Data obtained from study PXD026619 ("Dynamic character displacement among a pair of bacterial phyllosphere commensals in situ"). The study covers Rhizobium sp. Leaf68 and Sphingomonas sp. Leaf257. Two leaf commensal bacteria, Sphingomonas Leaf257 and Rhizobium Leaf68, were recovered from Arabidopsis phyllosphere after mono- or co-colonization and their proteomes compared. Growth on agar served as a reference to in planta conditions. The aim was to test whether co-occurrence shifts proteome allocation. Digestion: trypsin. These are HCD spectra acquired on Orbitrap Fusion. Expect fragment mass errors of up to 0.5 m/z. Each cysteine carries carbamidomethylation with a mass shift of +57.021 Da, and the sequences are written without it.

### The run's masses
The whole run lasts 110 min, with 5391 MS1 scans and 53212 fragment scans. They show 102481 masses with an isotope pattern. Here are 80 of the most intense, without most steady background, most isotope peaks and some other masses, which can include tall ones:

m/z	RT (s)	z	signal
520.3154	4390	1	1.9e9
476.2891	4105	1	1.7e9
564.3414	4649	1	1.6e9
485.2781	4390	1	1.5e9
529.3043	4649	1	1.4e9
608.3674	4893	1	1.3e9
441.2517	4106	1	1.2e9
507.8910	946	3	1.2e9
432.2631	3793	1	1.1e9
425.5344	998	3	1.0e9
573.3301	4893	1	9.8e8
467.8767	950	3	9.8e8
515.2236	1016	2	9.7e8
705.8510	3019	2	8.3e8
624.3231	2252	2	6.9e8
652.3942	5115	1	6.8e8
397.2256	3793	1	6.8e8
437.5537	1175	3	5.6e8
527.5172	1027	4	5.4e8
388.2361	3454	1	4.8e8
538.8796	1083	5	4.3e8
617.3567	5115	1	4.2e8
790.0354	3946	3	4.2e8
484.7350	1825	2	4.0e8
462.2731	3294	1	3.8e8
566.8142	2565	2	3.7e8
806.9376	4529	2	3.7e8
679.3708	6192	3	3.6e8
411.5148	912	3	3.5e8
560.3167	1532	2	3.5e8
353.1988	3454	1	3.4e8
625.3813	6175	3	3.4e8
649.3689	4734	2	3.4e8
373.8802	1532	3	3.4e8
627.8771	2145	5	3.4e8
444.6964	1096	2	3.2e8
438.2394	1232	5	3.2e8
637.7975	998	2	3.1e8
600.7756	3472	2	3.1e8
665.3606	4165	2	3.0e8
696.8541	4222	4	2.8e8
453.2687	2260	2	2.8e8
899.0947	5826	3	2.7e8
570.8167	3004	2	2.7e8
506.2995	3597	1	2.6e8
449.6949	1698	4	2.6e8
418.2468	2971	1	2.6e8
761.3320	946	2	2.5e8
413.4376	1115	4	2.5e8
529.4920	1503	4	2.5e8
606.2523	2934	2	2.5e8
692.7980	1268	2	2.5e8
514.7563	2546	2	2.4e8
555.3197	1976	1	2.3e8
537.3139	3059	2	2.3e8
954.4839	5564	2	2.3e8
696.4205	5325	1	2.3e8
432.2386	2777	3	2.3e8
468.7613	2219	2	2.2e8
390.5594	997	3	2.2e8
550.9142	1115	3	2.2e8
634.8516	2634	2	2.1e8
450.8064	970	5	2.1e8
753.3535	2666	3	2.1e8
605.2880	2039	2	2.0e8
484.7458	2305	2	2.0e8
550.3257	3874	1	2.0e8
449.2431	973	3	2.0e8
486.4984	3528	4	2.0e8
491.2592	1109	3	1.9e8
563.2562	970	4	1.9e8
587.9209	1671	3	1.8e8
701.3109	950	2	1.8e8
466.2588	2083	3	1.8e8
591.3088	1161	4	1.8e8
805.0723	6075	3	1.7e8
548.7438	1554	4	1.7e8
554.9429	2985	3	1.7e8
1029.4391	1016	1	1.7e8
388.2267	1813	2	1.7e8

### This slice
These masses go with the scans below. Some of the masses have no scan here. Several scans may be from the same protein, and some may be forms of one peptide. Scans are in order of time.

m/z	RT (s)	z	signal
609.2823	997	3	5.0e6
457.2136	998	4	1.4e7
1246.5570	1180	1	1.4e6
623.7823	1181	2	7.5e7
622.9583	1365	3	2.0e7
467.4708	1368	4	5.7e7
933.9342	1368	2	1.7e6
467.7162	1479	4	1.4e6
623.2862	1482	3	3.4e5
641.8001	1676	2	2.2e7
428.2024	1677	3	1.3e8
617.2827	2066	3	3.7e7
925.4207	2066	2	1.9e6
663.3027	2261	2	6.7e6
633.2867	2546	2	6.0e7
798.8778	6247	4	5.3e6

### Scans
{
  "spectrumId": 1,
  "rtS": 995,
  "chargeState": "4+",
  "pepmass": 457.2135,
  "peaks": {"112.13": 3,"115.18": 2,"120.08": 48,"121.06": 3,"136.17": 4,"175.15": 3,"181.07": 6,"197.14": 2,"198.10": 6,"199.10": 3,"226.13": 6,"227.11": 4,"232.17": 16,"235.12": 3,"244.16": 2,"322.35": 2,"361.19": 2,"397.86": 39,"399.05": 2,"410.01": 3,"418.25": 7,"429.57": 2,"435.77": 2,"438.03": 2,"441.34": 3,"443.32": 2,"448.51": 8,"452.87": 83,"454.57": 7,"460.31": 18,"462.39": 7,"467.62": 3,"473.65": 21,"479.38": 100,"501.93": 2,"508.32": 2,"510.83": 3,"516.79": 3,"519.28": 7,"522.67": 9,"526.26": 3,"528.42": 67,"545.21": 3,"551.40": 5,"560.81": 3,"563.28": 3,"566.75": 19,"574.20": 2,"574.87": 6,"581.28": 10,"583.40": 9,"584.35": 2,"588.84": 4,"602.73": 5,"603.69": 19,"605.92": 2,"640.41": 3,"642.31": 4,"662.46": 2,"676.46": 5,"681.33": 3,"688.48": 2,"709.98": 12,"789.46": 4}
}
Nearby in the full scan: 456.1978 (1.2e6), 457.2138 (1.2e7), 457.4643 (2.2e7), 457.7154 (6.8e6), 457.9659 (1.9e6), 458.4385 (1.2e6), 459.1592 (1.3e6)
Likeliest peptide: QDFGGRQNEGRYGEGR [99%]
Source protein: DUF2171 domain-containing protein (N4G62_07690, A0ABU5LPN5, Sphingomonas sanguinis)
Assignments: y1 175.15 | y2 232.17 | y3 361.19 | y4 418.25 | y5 581.28 | y7 2+ 397.86 | y9 2+ 519.28 | y10 2+ 583.40 | y12 3+ 460.31 | y13 3+ 479.38 | y14 3+ 528.42 | y15 3+ 566.75 | b2 244.16 | b7 789.46 | b2-H2O 226.13 | y13-H2O 3+ or y13-NH3 3+ 473.65 | y14-H2O 3+ or y14-NH3 3+ 522.67 | F immonium 120.08 | Y immonium 136.17

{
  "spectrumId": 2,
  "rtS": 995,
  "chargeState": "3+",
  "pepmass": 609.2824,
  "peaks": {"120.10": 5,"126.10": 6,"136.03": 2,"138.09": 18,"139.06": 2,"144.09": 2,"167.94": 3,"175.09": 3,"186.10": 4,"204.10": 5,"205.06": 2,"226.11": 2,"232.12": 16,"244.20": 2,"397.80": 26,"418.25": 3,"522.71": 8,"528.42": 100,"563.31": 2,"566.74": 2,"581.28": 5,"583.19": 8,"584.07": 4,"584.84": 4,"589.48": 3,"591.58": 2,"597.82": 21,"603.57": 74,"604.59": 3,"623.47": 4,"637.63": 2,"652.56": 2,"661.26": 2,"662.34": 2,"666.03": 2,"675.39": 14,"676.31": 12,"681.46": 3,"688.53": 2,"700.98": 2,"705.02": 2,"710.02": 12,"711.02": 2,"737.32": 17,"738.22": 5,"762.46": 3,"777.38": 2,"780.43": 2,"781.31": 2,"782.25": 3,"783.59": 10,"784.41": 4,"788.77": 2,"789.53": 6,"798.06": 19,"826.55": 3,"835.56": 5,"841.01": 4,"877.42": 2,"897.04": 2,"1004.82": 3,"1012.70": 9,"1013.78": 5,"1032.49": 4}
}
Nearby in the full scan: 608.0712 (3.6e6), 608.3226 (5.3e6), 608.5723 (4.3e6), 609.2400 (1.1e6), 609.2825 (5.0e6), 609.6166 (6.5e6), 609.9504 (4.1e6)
The same neutral mass as scan 1, at another charge and at about the same time. The peaks in common include scan 1's y1, y2, y4, y5, y7 2+, y10 2+ and y14 3+.
Likeliest peptide: QDFGGRQNEGRYGEGR [95%]
Source protein: DUF2171 domain-containing protein (N4G62_07690, A0ABU5LPN5, Sphingomonas sanguinis)
Assignments: y1 175.09 | y2 232.12 | y4 418.25 | y5 581.28 | y6 737.32 | y7 2+ 397.80 | y10 2+ 583.19 | y14 3+ 528.42 | b9 1032.49 | b11 2+ 623.47 | b14 2+ 798.06 | b15 2+ 826.55 | y5-H2O 563.31 | precursor-H2O 3+ 603.57 | F immonium 120.10 | y6 13C 738.22

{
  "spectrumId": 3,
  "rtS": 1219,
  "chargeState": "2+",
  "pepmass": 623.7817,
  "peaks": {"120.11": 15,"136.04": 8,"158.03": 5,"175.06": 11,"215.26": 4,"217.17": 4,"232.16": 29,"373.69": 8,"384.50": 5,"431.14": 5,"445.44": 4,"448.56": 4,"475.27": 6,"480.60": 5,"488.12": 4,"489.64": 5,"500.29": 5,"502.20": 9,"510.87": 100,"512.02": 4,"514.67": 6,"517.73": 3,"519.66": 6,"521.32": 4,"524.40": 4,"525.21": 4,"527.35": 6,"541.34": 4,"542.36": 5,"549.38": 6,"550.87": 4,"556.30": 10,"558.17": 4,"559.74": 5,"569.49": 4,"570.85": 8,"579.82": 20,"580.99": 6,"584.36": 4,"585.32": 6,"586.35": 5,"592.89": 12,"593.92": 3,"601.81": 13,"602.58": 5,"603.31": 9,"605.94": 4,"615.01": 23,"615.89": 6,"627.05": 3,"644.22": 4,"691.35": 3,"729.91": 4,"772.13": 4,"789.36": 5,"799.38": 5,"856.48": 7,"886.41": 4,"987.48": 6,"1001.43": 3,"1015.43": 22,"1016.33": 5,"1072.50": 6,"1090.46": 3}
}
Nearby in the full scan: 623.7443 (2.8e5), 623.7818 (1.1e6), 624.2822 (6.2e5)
Likeliest peptide: [-17.0265]-QDFGGRQNEGR [99%]
Source protein: DUF2171 domain-containing protein (N4G62_07690, A0ABU5LPN5, Sphingomonas sanguinis)
Assignments: y1 175.06 | y2 232.16 | y4 475.27 | y5 603.31 | y9 2+ 510.87 | b4 431.14 | b5 488.12 | b6 644.22 | b8 886.41 | b9 1015.43 | b10 1072.50 | y1-NH3 158.03 | y5-H2O 585.32 | y7-NH3 799.38 | y8-NH3 856.48 | a9 987.48 | precursor-H2O 2+ 615.01 | F immonium 120.11 | b9 13C 1016.33

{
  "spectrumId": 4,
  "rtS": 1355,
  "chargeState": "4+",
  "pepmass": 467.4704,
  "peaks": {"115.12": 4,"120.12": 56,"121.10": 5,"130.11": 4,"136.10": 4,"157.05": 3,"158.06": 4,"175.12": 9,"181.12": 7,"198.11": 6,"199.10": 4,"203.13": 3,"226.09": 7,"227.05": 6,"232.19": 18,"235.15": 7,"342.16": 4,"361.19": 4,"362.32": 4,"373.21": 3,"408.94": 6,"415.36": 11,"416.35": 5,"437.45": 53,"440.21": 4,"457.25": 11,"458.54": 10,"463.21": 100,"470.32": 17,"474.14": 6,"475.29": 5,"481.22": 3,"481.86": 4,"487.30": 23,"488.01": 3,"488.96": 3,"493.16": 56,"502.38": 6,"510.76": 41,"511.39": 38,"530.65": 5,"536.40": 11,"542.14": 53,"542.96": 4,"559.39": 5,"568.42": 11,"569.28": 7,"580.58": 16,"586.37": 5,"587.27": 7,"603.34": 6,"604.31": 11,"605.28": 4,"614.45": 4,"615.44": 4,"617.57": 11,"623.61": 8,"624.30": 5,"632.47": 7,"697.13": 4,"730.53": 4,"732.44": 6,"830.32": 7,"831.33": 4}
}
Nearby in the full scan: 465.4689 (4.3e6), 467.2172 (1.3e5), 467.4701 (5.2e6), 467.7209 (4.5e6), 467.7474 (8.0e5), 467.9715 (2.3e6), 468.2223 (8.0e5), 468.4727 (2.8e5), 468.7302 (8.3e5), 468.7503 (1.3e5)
Against scan 3, the neutral mass is about 620.30 Da heavier. Shared peaks include that scan's y1, y2, y5 and y9 2+.
Likeliest peptide: QDFGRQDFGGRQNEGR [99%]
Source protein: DUF2171 domain-containing protein (N4G62_07690, A0ABU5LPN5, Sphingomonas sanguinis)
Assignments: y1 175.12 | y2 232.19 | y3 361.19 | y5 603.34 | y8 2+ 437.45 | y9 2+ 510.76 | y10 2+ 568.42 | y13 3+ 493.16 | y14 3+ 542.14 | y15 3+ 580.58 | b5 604.31 | b6 732.44 | y4-H2O 457.25 | b2-H2O 226.09 | b7-H2O 2+ 415.36 | y13-H2O 3+ or y13-NH3 3+ 487.30 | precursor-H2O 4+ 463.21 | F immonium 120.12 | b5 13C 605.28

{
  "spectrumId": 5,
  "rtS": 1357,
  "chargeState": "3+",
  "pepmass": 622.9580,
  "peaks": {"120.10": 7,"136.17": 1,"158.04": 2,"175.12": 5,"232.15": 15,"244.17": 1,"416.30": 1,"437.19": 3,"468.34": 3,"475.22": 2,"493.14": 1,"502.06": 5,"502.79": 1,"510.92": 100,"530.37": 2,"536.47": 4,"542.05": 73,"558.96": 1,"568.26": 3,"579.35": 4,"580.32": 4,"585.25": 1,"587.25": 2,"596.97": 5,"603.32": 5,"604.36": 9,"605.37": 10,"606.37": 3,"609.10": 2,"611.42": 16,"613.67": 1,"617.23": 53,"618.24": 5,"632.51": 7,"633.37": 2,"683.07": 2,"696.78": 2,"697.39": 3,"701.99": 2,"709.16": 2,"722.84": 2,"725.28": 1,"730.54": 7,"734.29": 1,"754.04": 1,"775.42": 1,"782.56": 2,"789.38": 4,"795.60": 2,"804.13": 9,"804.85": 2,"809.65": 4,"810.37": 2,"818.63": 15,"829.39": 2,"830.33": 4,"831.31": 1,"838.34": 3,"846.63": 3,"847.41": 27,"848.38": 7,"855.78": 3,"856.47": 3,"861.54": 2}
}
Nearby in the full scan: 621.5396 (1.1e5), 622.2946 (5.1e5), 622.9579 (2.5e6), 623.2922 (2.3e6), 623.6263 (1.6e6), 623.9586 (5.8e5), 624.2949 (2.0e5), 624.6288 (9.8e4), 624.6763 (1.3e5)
The same neutral mass as scan 4, in a different charge state and at about the same time. Shared peaks include scan 4's b5, y1, y2, y5, y8 2+, y9 2+, y10 2+ and y14 3+.
Likeliest peptide: QDFGRQDFGGRQNEGR [99%]
Source protein: DUF2171 domain-containing protein (N4G62_07690, A0ABU5LPN5, Sphingomonas sanguinis)
Assignments: y1 175.12 | y2 232.15 | y4 475.22 | y5 603.32 | y8 2+ 437.19 | y9 2+ 510.92 | y10 2+ 568.26 | y11 2+ 632.51 | y14 3+ 542.05 | b5 604.36 | b7 847.41 | b12 2+ 696.78 | b14 2+ 818.63 | y8-NH3 856.47 | y14-NH3 2+ 804.13 | b5-NH3 587.25 | b7-H2O 829.39 | b7-NH3 830.33 | precursor-H2O 3+ 617.23 | F immonium 120.10 | b7-NH3 13C 831.31 | b7 13C 848.38

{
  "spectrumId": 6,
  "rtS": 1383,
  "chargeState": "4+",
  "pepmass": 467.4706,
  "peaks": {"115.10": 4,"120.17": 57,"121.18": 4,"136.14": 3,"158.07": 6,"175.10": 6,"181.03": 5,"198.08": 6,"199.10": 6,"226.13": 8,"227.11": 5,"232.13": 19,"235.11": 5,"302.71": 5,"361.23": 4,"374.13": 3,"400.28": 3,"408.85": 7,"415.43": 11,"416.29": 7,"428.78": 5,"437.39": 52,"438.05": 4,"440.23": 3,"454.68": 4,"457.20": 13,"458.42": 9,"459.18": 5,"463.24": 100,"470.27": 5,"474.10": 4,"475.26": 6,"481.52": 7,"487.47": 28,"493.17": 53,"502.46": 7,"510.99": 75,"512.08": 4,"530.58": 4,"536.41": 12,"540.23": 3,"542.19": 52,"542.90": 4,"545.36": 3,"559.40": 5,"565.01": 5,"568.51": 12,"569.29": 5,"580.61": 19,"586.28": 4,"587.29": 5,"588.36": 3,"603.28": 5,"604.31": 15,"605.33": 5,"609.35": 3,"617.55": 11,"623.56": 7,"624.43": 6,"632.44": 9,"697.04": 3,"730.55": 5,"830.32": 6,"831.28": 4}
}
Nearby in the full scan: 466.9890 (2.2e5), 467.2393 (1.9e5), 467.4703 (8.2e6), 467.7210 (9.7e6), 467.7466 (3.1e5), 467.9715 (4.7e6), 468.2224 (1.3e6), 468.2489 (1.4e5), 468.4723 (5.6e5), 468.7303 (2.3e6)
The same precursor as scan 4 and at about the same time. The peaks in common include that scan's y3, y5, y8 2+, y9 2+, y10 2+, y13 3+, y14 3+ and y15 3+.
Likeliest peptide: QDFGRQDFGGRQNEGR [99%]
Source protein: DUF2171 domain-containing protein (N4G62_07690, A0ABU5LPN5, Sphingomonas sanguinis)
Assignments: y1 175.10 | y2 232.13 | y3 361.23 | y4 475.26 | y5 603.28 | y8 2+ 437.39 | y9 2+ 510.99 | y10 2+ 568.51 | y11 2+ 632.44 | y13 3+ 493.17 | y14 3+ 542.19 | y15 3+ 580.61 | b5 604.31 | y4-H2O 457.20 | b2-H2O 226.13 | b5-NH3 587.29 | b7-H2O 2+ 415.43 | precursor-H2O 4+ 463.24 | F immonium 120.17 | b5 13C 605.33

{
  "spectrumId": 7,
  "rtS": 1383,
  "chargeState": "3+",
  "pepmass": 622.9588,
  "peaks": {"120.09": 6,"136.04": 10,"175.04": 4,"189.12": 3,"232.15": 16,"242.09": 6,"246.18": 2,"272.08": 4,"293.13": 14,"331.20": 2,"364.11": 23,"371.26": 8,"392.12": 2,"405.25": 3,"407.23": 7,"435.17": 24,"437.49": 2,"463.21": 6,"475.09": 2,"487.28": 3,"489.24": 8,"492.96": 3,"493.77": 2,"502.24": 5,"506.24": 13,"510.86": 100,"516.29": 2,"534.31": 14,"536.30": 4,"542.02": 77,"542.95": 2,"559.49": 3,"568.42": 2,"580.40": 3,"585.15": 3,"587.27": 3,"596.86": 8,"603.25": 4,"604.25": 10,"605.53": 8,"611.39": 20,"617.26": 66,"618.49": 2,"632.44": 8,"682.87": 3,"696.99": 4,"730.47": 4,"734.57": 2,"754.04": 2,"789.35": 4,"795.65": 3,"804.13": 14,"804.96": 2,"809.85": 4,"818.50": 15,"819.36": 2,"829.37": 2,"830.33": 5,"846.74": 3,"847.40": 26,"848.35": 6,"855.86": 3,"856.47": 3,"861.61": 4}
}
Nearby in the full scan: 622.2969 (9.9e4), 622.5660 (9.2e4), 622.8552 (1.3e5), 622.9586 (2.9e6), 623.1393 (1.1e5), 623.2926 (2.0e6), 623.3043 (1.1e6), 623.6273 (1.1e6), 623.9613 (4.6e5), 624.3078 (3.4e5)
The same neutral mass as scan 6, in a different charge state and at about the same time. Recurring here: scan 6's y1, y2, y4, y5, y9 2+, y10 2+, y11 2+ and y14 3+.
Likeliest peptide: QDFGRQDFGGRQNEGR [99%]
Source protein: DUF2171 domain-containing protein (N4G62_07690, A0ABU5LPN5, Sphingomonas sanguinis)
Assignments: y1 175.04 | y2 232.15 | y4 475.09 | y5 603.25 | y9 2+ 510.86 | y10 2+ 568.42 | y11 2+ 632.44 | y14 3+ 542.02 | b5 604.25 | b7 847.40 | b14 2+ 818.50 | b5-NH3 587.27 | b7-H2O 829.37 | precursor-H2O 3+ 617.26 | F immonium 120.09 | b7 13C 848.35

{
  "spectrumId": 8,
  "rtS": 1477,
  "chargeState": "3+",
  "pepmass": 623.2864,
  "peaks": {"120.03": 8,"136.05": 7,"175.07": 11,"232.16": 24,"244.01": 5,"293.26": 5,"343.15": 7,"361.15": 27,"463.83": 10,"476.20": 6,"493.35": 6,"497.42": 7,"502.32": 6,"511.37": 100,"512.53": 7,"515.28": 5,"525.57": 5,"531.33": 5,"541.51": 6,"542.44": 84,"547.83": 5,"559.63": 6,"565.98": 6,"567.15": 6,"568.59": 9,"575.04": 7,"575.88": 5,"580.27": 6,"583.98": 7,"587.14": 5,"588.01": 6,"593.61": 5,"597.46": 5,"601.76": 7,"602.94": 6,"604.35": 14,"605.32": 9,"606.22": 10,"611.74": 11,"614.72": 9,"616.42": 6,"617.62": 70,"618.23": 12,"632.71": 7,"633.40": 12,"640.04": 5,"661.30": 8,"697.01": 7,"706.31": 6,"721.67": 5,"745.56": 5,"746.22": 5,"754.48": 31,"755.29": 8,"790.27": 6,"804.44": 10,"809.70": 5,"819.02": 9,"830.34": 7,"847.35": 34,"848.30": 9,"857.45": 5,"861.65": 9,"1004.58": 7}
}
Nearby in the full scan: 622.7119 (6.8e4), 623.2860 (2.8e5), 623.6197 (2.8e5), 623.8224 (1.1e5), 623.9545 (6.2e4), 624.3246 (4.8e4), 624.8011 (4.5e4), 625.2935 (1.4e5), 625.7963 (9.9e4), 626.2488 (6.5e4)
Relative to scan 7, the neutral mass is about 0.98 Da heavier. Recurring here: scan 7's y1, y2, y10 2+ and y14 3+.
Likeliest peptide: QDFGRQDFGGRQN[+0.9840]EGR [95%]
Source protein: DUF2171 domain-containing protein (N4G62_07690, A0ABU5LPN5, Sphingomonas sanguinis)
Assignments: y1 175.07 | y2 232.16 | y3 361.15 | y4 476.20 | y9 2+ 511.37 | y10 2+ 568.59 | y14 3+ 542.44 | b2 244.01 | b12 2+ 697.01 | b13 2+ 754.48 | b14 2+ 819.02 | y3-H2O 343.15 | b7-NH3 830.34 | y5 or b5 604.35 | b7 or b15 2+ 847.35 | precursor-H2O 3+ 617.62 | F immonium 120.03

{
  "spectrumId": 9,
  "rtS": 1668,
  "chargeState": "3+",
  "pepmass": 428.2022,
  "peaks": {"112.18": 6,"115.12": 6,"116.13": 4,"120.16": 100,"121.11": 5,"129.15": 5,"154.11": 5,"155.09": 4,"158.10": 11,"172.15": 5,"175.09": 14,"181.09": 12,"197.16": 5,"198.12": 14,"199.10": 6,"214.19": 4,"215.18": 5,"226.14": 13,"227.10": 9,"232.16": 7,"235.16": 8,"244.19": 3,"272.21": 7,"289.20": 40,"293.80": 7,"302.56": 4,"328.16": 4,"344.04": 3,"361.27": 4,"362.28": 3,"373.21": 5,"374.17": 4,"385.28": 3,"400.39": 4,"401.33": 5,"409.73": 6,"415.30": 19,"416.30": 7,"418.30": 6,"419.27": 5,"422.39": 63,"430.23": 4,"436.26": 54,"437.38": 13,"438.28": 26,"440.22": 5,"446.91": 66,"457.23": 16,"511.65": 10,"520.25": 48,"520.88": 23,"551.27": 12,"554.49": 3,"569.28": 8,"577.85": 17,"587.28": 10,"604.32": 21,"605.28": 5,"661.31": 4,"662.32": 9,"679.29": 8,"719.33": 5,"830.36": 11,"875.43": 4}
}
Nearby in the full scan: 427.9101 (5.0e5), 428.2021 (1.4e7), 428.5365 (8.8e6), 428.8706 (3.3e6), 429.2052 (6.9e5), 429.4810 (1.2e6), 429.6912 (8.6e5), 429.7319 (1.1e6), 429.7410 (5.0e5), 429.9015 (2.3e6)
Relative to scan 5, this peptide measures about 584.27 Da lighter. Recurring here: scan 5's b5, y1 and y2.
Likeliest peptide: QDFGRQDFGGR [99%]
Source protein: DUF2171 domain-containing protein (N4G62_07690, A0ABU5LPN5, Sphingomonas sanguinis)
Assignments: y1 175.09 | y2 232.16 | y3 289.20 | y4 436.26 | y5 551.27 | y6 679.29 | y8 2+ 446.91 | y9 2+ 520.25 | y10 2+ 577.85 | b2 244.19 | b5 604.32 | y1-NH3 158.10 | y2-H2O 214.19 | y2-NH3 215.18 | y6-H2O 661.31 | y6-NH3 662.32 | y8-NH3 875.43 | b2-H2O 226.14 | b3-H2O 373.21 | b4-H2O 430.23 | b5-NH3 587.28 | b7-NH3 830.36 | b7-H2O 2+ 415.30 | precursor-H2O 3+ 422.39 | F immonium 120.16 | y4 13C 437.38 | b5 13C 605.28

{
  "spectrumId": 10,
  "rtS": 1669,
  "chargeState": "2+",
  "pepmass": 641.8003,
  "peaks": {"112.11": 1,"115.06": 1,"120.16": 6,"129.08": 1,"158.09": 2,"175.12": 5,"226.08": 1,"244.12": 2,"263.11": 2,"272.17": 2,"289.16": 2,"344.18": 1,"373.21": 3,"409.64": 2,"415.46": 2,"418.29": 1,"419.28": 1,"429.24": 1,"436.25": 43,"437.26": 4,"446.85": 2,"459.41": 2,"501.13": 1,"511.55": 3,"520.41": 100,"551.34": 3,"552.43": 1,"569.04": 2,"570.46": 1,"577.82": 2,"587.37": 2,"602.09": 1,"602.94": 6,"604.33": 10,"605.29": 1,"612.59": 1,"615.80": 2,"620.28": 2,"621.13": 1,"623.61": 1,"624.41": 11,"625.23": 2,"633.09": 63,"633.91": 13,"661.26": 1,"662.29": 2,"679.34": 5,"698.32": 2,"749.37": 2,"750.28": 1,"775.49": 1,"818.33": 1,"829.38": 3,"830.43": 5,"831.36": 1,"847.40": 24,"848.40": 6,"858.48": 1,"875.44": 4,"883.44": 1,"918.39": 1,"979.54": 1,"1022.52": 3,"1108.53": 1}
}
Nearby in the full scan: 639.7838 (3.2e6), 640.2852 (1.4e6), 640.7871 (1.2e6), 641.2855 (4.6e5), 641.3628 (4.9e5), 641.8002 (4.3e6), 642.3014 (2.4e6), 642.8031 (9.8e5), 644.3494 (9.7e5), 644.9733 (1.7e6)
The same neutral mass as scan 9, at another charge and at about the same time. The peaks in common include scan 9's b2, b5, y1, y3, y4, y5, y6 and y9 2+.
Likeliest peptide: QDFGRQDFGGR [99%]
Source protein: DUF2171 domain-containing protein (N4G62_07690, A0ABU5LPN5, Sphingomonas sanguinis)
Assignments: y1 175.12 | y3 289.16 | y4 436.25 | y5 551.34 | y6 679.34 | y9 2+ 520.41 | b2 244.12 | b5 604.33 | b7 847.40 | y1-NH3 158.09 | y8-NH3 875.44 | y9-NH3 1022.52 | b3-H2O 373.21 | b7-H2O 829.38 | b7-NH3 830.43 | precursor-H2O 2+ 633.09 | F immonium 120.16 | y4 13C 437.26 | y5 13C 552.43 | b5 13C 605.29 | b7-NH3 13C 831.36 | b7 13C 848.40

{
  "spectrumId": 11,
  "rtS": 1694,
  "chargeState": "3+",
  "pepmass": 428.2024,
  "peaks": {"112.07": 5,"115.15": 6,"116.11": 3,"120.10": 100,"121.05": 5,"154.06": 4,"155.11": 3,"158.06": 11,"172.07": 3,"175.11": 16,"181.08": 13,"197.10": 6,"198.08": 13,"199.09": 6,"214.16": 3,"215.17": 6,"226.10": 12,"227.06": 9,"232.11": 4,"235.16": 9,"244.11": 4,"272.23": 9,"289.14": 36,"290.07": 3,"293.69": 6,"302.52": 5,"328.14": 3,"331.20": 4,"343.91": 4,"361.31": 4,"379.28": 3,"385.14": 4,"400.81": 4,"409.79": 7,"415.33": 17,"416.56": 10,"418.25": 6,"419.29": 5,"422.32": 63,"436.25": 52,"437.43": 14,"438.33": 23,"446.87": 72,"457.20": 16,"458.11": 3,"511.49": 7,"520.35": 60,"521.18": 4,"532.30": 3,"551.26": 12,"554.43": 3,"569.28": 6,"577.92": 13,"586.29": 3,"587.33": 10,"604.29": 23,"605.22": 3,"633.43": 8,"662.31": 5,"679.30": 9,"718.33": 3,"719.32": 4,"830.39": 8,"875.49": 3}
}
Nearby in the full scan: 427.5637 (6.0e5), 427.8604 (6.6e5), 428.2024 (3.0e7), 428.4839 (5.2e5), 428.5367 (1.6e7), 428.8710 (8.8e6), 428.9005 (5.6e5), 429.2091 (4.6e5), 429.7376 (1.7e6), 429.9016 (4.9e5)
The same precursor as scan 9 and at about the same time. Recurring here: scan 9's y2, y3, y4, y5, y6, y8 2+, y9 2+ and y10 2+.
Likeliest peptide: QDFGRQDFGGR [99%]
Source protein: DUF2171 domain-containing protein (N4G62_07690, A0ABU5LPN5, Sphingomonas sanguinis)
Assignments: y1 175.11 | y2 232.11 | y3 289.14 | y4 436.25 | y5 551.26 | y6 679.30 | y8 2+ 446.87 | y9 2+ 520.35 | y10 2+ 577.92 | b2 244.11 | b5 604.29 | y1-NH3 158.06 | y2-H2O 214.16 | y3-NH3 272.23 | y6-NH3 662.31 | b2-H2O 226.10 | b5-H2O 586.29 | b7-H2O 2+ 415.33 | precursor-H2O 3+ 422.32 | F immonium 120.10 | y4 13C 437.43 | b5 13C 605.22

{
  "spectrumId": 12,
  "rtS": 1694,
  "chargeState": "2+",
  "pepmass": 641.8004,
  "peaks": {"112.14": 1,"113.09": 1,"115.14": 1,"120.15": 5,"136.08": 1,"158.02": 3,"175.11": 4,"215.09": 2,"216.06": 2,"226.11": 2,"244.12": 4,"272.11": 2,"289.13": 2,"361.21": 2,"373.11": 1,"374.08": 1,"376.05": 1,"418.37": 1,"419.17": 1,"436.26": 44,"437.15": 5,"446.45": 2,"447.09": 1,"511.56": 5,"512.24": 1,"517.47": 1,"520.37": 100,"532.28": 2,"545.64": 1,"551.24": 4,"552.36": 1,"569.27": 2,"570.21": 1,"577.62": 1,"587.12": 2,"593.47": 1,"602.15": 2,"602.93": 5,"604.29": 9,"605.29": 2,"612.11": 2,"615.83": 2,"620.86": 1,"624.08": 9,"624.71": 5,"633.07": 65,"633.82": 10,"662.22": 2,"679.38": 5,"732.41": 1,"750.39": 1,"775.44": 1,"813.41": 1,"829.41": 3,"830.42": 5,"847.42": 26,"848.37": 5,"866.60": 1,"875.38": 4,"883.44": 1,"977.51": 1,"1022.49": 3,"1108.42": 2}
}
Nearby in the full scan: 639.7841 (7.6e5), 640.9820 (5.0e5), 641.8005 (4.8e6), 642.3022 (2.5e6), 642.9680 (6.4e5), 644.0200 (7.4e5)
Same precursor as scan 10 and at about the same time. Shared peaks include that scan's b5, b7, y1, y3, y4, y5, y6 and y9 2+.
Likeliest peptide: QDFGRQDFGGR [99%]
Source protein: DUF2171 domain-containing protein (N4G62_07690, A0ABU5LPN5, Sphingomonas sanguinis)
Assignments: y1 175.11 | y3 289.13 | y4 436.26 | y5 551.24 | y6 679.38 | y9 2+ 520.37 | b2 244.12 | b5 604.29 | b7 847.42 | y1-NH3 158.02 | y3-NH3 272.11 | y8-NH3 875.38 | y9-NH3 1022.49 | b2-H2O 226.11 | b7-H2O 829.41 | b7-NH3 830.42 | precursor-H2O 2+ 633.07 | F immonium 120.15 | y4 13C 437.15 | y5 13C 552.36 | b5 13C 605.29 | b7 13C 848.37

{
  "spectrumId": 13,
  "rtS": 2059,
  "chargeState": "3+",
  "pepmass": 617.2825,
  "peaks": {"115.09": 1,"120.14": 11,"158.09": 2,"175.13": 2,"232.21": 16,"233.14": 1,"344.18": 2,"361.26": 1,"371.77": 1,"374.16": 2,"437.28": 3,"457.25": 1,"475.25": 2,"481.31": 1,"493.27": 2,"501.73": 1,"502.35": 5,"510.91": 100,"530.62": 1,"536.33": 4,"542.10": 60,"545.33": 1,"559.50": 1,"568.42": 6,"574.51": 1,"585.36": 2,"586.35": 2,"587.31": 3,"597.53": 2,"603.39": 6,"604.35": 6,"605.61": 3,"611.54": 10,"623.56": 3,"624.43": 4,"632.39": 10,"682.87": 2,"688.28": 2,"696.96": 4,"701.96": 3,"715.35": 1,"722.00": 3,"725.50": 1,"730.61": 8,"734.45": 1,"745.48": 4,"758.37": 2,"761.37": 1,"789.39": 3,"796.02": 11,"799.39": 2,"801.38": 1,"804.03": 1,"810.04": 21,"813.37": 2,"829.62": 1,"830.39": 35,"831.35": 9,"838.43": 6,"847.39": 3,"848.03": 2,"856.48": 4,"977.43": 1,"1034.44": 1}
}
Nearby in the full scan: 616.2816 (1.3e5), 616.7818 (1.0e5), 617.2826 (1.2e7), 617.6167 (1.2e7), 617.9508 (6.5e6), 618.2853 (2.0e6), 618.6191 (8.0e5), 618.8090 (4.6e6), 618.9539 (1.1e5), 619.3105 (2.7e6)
Relative to scan 5, the neutral mass is about 17.03 Da lighter. The peaks in common include scan 5's y2, y4, y5, y8 2+, y9 2+, y10 2+, y11 2+ and y14 3+. Moved by the same mass, divided by the ion's charge: that scan's b5 to 587.31, b7 to 830.39, b14 2+ to 810.04.
Likeliest peptide: [-17.0265]-QDFGRQDFGGRQNEGR [99%]
Source protein: DUF2171 domain-containing protein (N4G62_07690, A0ABU5LPN5, Sphingomonas sanguinis)
Assignments: y1 175.13 | y2 232.21 | y4 475.25 | y5 603.39 | y8 2+ 437.28 | y9 2+ 510.91 | y10 2+ 568.42 | y11 2+ 632.39 | y14 3+ 542.10 | b5 587.31 | b7 830.39 | b11 2+ 624.43 | b13 2+ 745.48 | b14 2+ 810.04 | b15 2+ 838.43 | y1-NH3 158.09 | y8-NH3 856.48 | precursor-H2O 3+ 611.54 | F immonium 120.14 | b7 13C 831.35

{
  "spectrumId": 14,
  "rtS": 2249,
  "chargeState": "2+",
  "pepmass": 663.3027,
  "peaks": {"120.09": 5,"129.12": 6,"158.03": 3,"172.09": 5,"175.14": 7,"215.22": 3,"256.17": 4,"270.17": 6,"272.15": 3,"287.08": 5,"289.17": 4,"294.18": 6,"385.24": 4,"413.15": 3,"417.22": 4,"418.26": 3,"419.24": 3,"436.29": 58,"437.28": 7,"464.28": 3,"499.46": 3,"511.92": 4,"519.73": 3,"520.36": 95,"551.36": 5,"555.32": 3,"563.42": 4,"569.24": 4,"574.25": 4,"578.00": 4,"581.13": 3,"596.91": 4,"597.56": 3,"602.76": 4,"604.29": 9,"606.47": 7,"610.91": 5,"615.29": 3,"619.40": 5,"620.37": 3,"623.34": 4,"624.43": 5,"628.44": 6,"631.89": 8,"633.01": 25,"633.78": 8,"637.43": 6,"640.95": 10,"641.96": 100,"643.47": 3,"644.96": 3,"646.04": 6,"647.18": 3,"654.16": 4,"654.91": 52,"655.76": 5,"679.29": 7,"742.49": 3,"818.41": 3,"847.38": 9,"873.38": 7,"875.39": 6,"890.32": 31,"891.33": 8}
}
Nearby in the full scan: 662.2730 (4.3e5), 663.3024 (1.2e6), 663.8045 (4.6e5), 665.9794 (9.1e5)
Against scan 12, this peptide measures about 43.00 Da heavier. The peaks in common include scan 12's y1, y3, y4, y5, y6 and y9 2+. Moved by the same mass: that scan's b2 to 287.08, b7 to 890.32.
Likeliest peptide: [+43.0058]-QDFGRQDFGGR [85%]
Source protein: DUF2171 domain-containing protein (N4G62_07690, A0ABU5LPN5, Sphingomonas sanguinis)
Assignments: y1 175.14 | y3 289.17 | y4 436.29 | y5 551.36 | y6 679.29 | y9 2+ 520.36 | b1 172.09 | b2 287.08 | b7 890.32 | y3-NH3 272.15 | y4-NH3 419.24 | y7-NH3 818.41 | y8-NH3 875.39 | b2-NH3 270.17 | b3-NH3 417.22 | b7-NH3 873.38 | F immonium 120.09 | y4 13C 437.28 | b7 13C 891.33

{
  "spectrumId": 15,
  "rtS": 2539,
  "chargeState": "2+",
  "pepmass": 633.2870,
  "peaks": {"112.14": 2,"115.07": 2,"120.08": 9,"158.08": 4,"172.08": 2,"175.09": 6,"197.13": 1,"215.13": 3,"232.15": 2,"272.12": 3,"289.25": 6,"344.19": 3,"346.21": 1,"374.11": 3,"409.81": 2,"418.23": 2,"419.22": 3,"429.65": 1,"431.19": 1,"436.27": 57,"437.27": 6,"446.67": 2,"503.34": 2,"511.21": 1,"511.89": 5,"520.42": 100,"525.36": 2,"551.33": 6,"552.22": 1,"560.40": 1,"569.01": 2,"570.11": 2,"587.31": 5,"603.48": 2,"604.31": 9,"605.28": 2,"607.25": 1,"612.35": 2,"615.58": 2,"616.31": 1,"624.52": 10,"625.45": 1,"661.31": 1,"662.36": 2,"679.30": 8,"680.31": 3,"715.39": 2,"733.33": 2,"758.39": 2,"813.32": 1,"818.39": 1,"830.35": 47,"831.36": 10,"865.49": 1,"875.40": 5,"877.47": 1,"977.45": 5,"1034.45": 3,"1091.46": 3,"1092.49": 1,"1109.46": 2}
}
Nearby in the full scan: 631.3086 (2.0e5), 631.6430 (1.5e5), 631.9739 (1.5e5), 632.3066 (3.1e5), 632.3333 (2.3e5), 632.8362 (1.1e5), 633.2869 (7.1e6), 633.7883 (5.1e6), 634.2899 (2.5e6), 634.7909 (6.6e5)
Relative to scan 9, the neutral mass is about 17.03 Da lighter. The peaks in common include scan 9's y1, y2, y3, y4, y5, y6 and y9 2+. Shifted by that mass: scan 9's b5 to 587.31.
Likeliest peptide: [-17.0265]-QDFGRQDFGGR [99%]
Source protein: DUF2171 domain-containing protein (N4G62_07690, A0ABU5LPN5, Sphingomonas sanguinis)
Assignments: y1 175.09 | y2 232.15 | y3 289.25 | y4 436.27 | y5 551.33 | y6 679.30 | y9 2+ 520.42 | b3 374.11 | b5 587.31 | b7 830.35 | b8 977.45 | b9 1034.45 | b10 1091.46 | y1-NH3 158.08 | y2-NH3 215.13 | y3-NH3 272.12 | y4-NH3 419.22 | y6-NH3 662.36 | y8-NH3 875.40 | precursor-H2O 2+ 624.52 | F immonium 120.08 | y4 13C 437.27 | y5 13C 552.22 | y6 13C 680.31 | b7 13C 831.36 | b10 13C 1092.49

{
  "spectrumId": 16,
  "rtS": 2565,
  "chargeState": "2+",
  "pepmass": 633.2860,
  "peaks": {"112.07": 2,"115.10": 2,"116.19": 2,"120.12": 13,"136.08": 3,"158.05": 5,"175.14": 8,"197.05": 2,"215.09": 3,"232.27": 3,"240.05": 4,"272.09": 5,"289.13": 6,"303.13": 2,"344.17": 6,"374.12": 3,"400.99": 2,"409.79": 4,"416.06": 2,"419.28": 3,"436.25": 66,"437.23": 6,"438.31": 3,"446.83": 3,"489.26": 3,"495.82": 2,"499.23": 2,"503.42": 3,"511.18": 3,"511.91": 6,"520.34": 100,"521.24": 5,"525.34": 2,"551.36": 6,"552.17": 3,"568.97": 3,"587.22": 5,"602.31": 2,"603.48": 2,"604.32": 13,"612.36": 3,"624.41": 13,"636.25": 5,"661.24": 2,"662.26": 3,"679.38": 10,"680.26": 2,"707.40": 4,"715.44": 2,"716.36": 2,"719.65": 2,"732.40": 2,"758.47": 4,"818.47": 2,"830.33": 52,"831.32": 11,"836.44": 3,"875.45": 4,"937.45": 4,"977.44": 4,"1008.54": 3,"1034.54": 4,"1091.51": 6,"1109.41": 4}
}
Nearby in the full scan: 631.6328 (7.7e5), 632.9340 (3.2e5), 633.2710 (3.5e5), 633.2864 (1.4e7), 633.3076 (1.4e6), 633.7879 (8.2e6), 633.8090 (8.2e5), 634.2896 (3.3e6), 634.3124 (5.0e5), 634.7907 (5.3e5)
Same precursor as scan 15 and at about the same time. Recurring here: scan 15's b10, y1, y2, y3, y4, y5, y6 and y9 2+.
Likeliest peptide: [-17.0265]-QDFGRQDFGGR [99%]
Source protein: DUF2171 domain-containing protein (N4G62_07690, A0ABU5LPN5, Sphingomonas sanguinis)
Assignments: y1 175.14 | y2 232.27 | y3 289.13 | y4 436.25 | y5 551.36 | y6 679.38 | y8 2+ 446.83 | y9 2+ 520.34 | b1 112.07 | b3 374.12 | b5 587.22 | b6 715.44 | b7 830.33 | b8 977.44 | b9 1034.54 | b10 1091.51 | y1-NH3 158.05 | y2-NH3 215.09 | y3-NH3 272.09 | y4-NH3 419.28 | y6-H2O 661.24 | y6-NH3 662.26 | y7-NH3 818.47 | y8-NH3 875.45 | precursor-H2O 2+ 624.41 | F immonium 120.12 | y4 13C 437.23 | y6 13C 680.26 | b7 13C 831.32

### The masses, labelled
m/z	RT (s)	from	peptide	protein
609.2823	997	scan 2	QDFGGRQNEGRYGEGR	DUF2171 domain-containing protein (A0ABU5LPN5)
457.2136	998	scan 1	QDFGGRQNEGRYGEGR	DUF2171 domain-containing protein (A0ABU5LPN5)
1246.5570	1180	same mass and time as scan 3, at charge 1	[-17.0265]-QDFGGRQNEGR	DUF2171 domain-containing protein (A0ABU5LPN5)
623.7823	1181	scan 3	[-17.0265]-QDFGGRQNEGR	DUF2171 domain-containing protein (A0ABU5LPN5)
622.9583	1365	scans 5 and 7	QDFGRQDFGGRQNEGR	DUF2171 domain-containing protein (A0ABU5LPN5)
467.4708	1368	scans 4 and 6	QDFGRQDFGGRQNEGR	DUF2171 domain-containing protein (A0ABU5LPN5)
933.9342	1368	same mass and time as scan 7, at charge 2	QDFGRQDFGGRQNEGR	DUF2171 domain-containing protein (A0ABU5LPN5)
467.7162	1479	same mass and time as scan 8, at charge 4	QDFGRQDFGGRQN[+0.9840]EGR	DUF2171 domain-containing protein (A0ABU5LPN5)
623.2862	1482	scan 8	QDFGRQDFGGRQN[+0.9840]EGR	DUF2171 domain-containing protein (A0ABU5LPN5)
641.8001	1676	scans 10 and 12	QDFGRQDFGGR	DUF2171 domain-containing protein (A0ABU5LPN5)
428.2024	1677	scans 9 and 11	QDFGRQDFGGR	DUF2171 domain-containing protein (A0ABU5LPN5)
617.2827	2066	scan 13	[-17.0265]-QDFGRQDFGGRQNEGR	DUF2171 domain-containing protein (A0ABU5LPN5)
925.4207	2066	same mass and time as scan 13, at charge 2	[-17.0265]-QDFGRQDFGGRQNEGR	DUF2171 domain-containing protein (A0ABU5LPN5)
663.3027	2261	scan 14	[+43.0058]-QDFGRQDFGGR	DUF2171 domain-containing protein (A0ABU5LPN5)
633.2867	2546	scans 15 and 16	[-17.0265]-QDFGRQDFGGR	DUF2171 domain-containing protein (A0ABU5LPN5)
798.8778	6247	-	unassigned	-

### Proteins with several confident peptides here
- Scans 1, 2, 3, 4, 5, 6, 7, 8, 9, 10, 11, 12, 13, 14, 15 and 16: 4 peptides of DUF2171 domain-containing protein (N4G62_07690, A0ABU5LPN5, Sphingomonas sanguinis). These scans cover residues 87-107 of its 433 residues.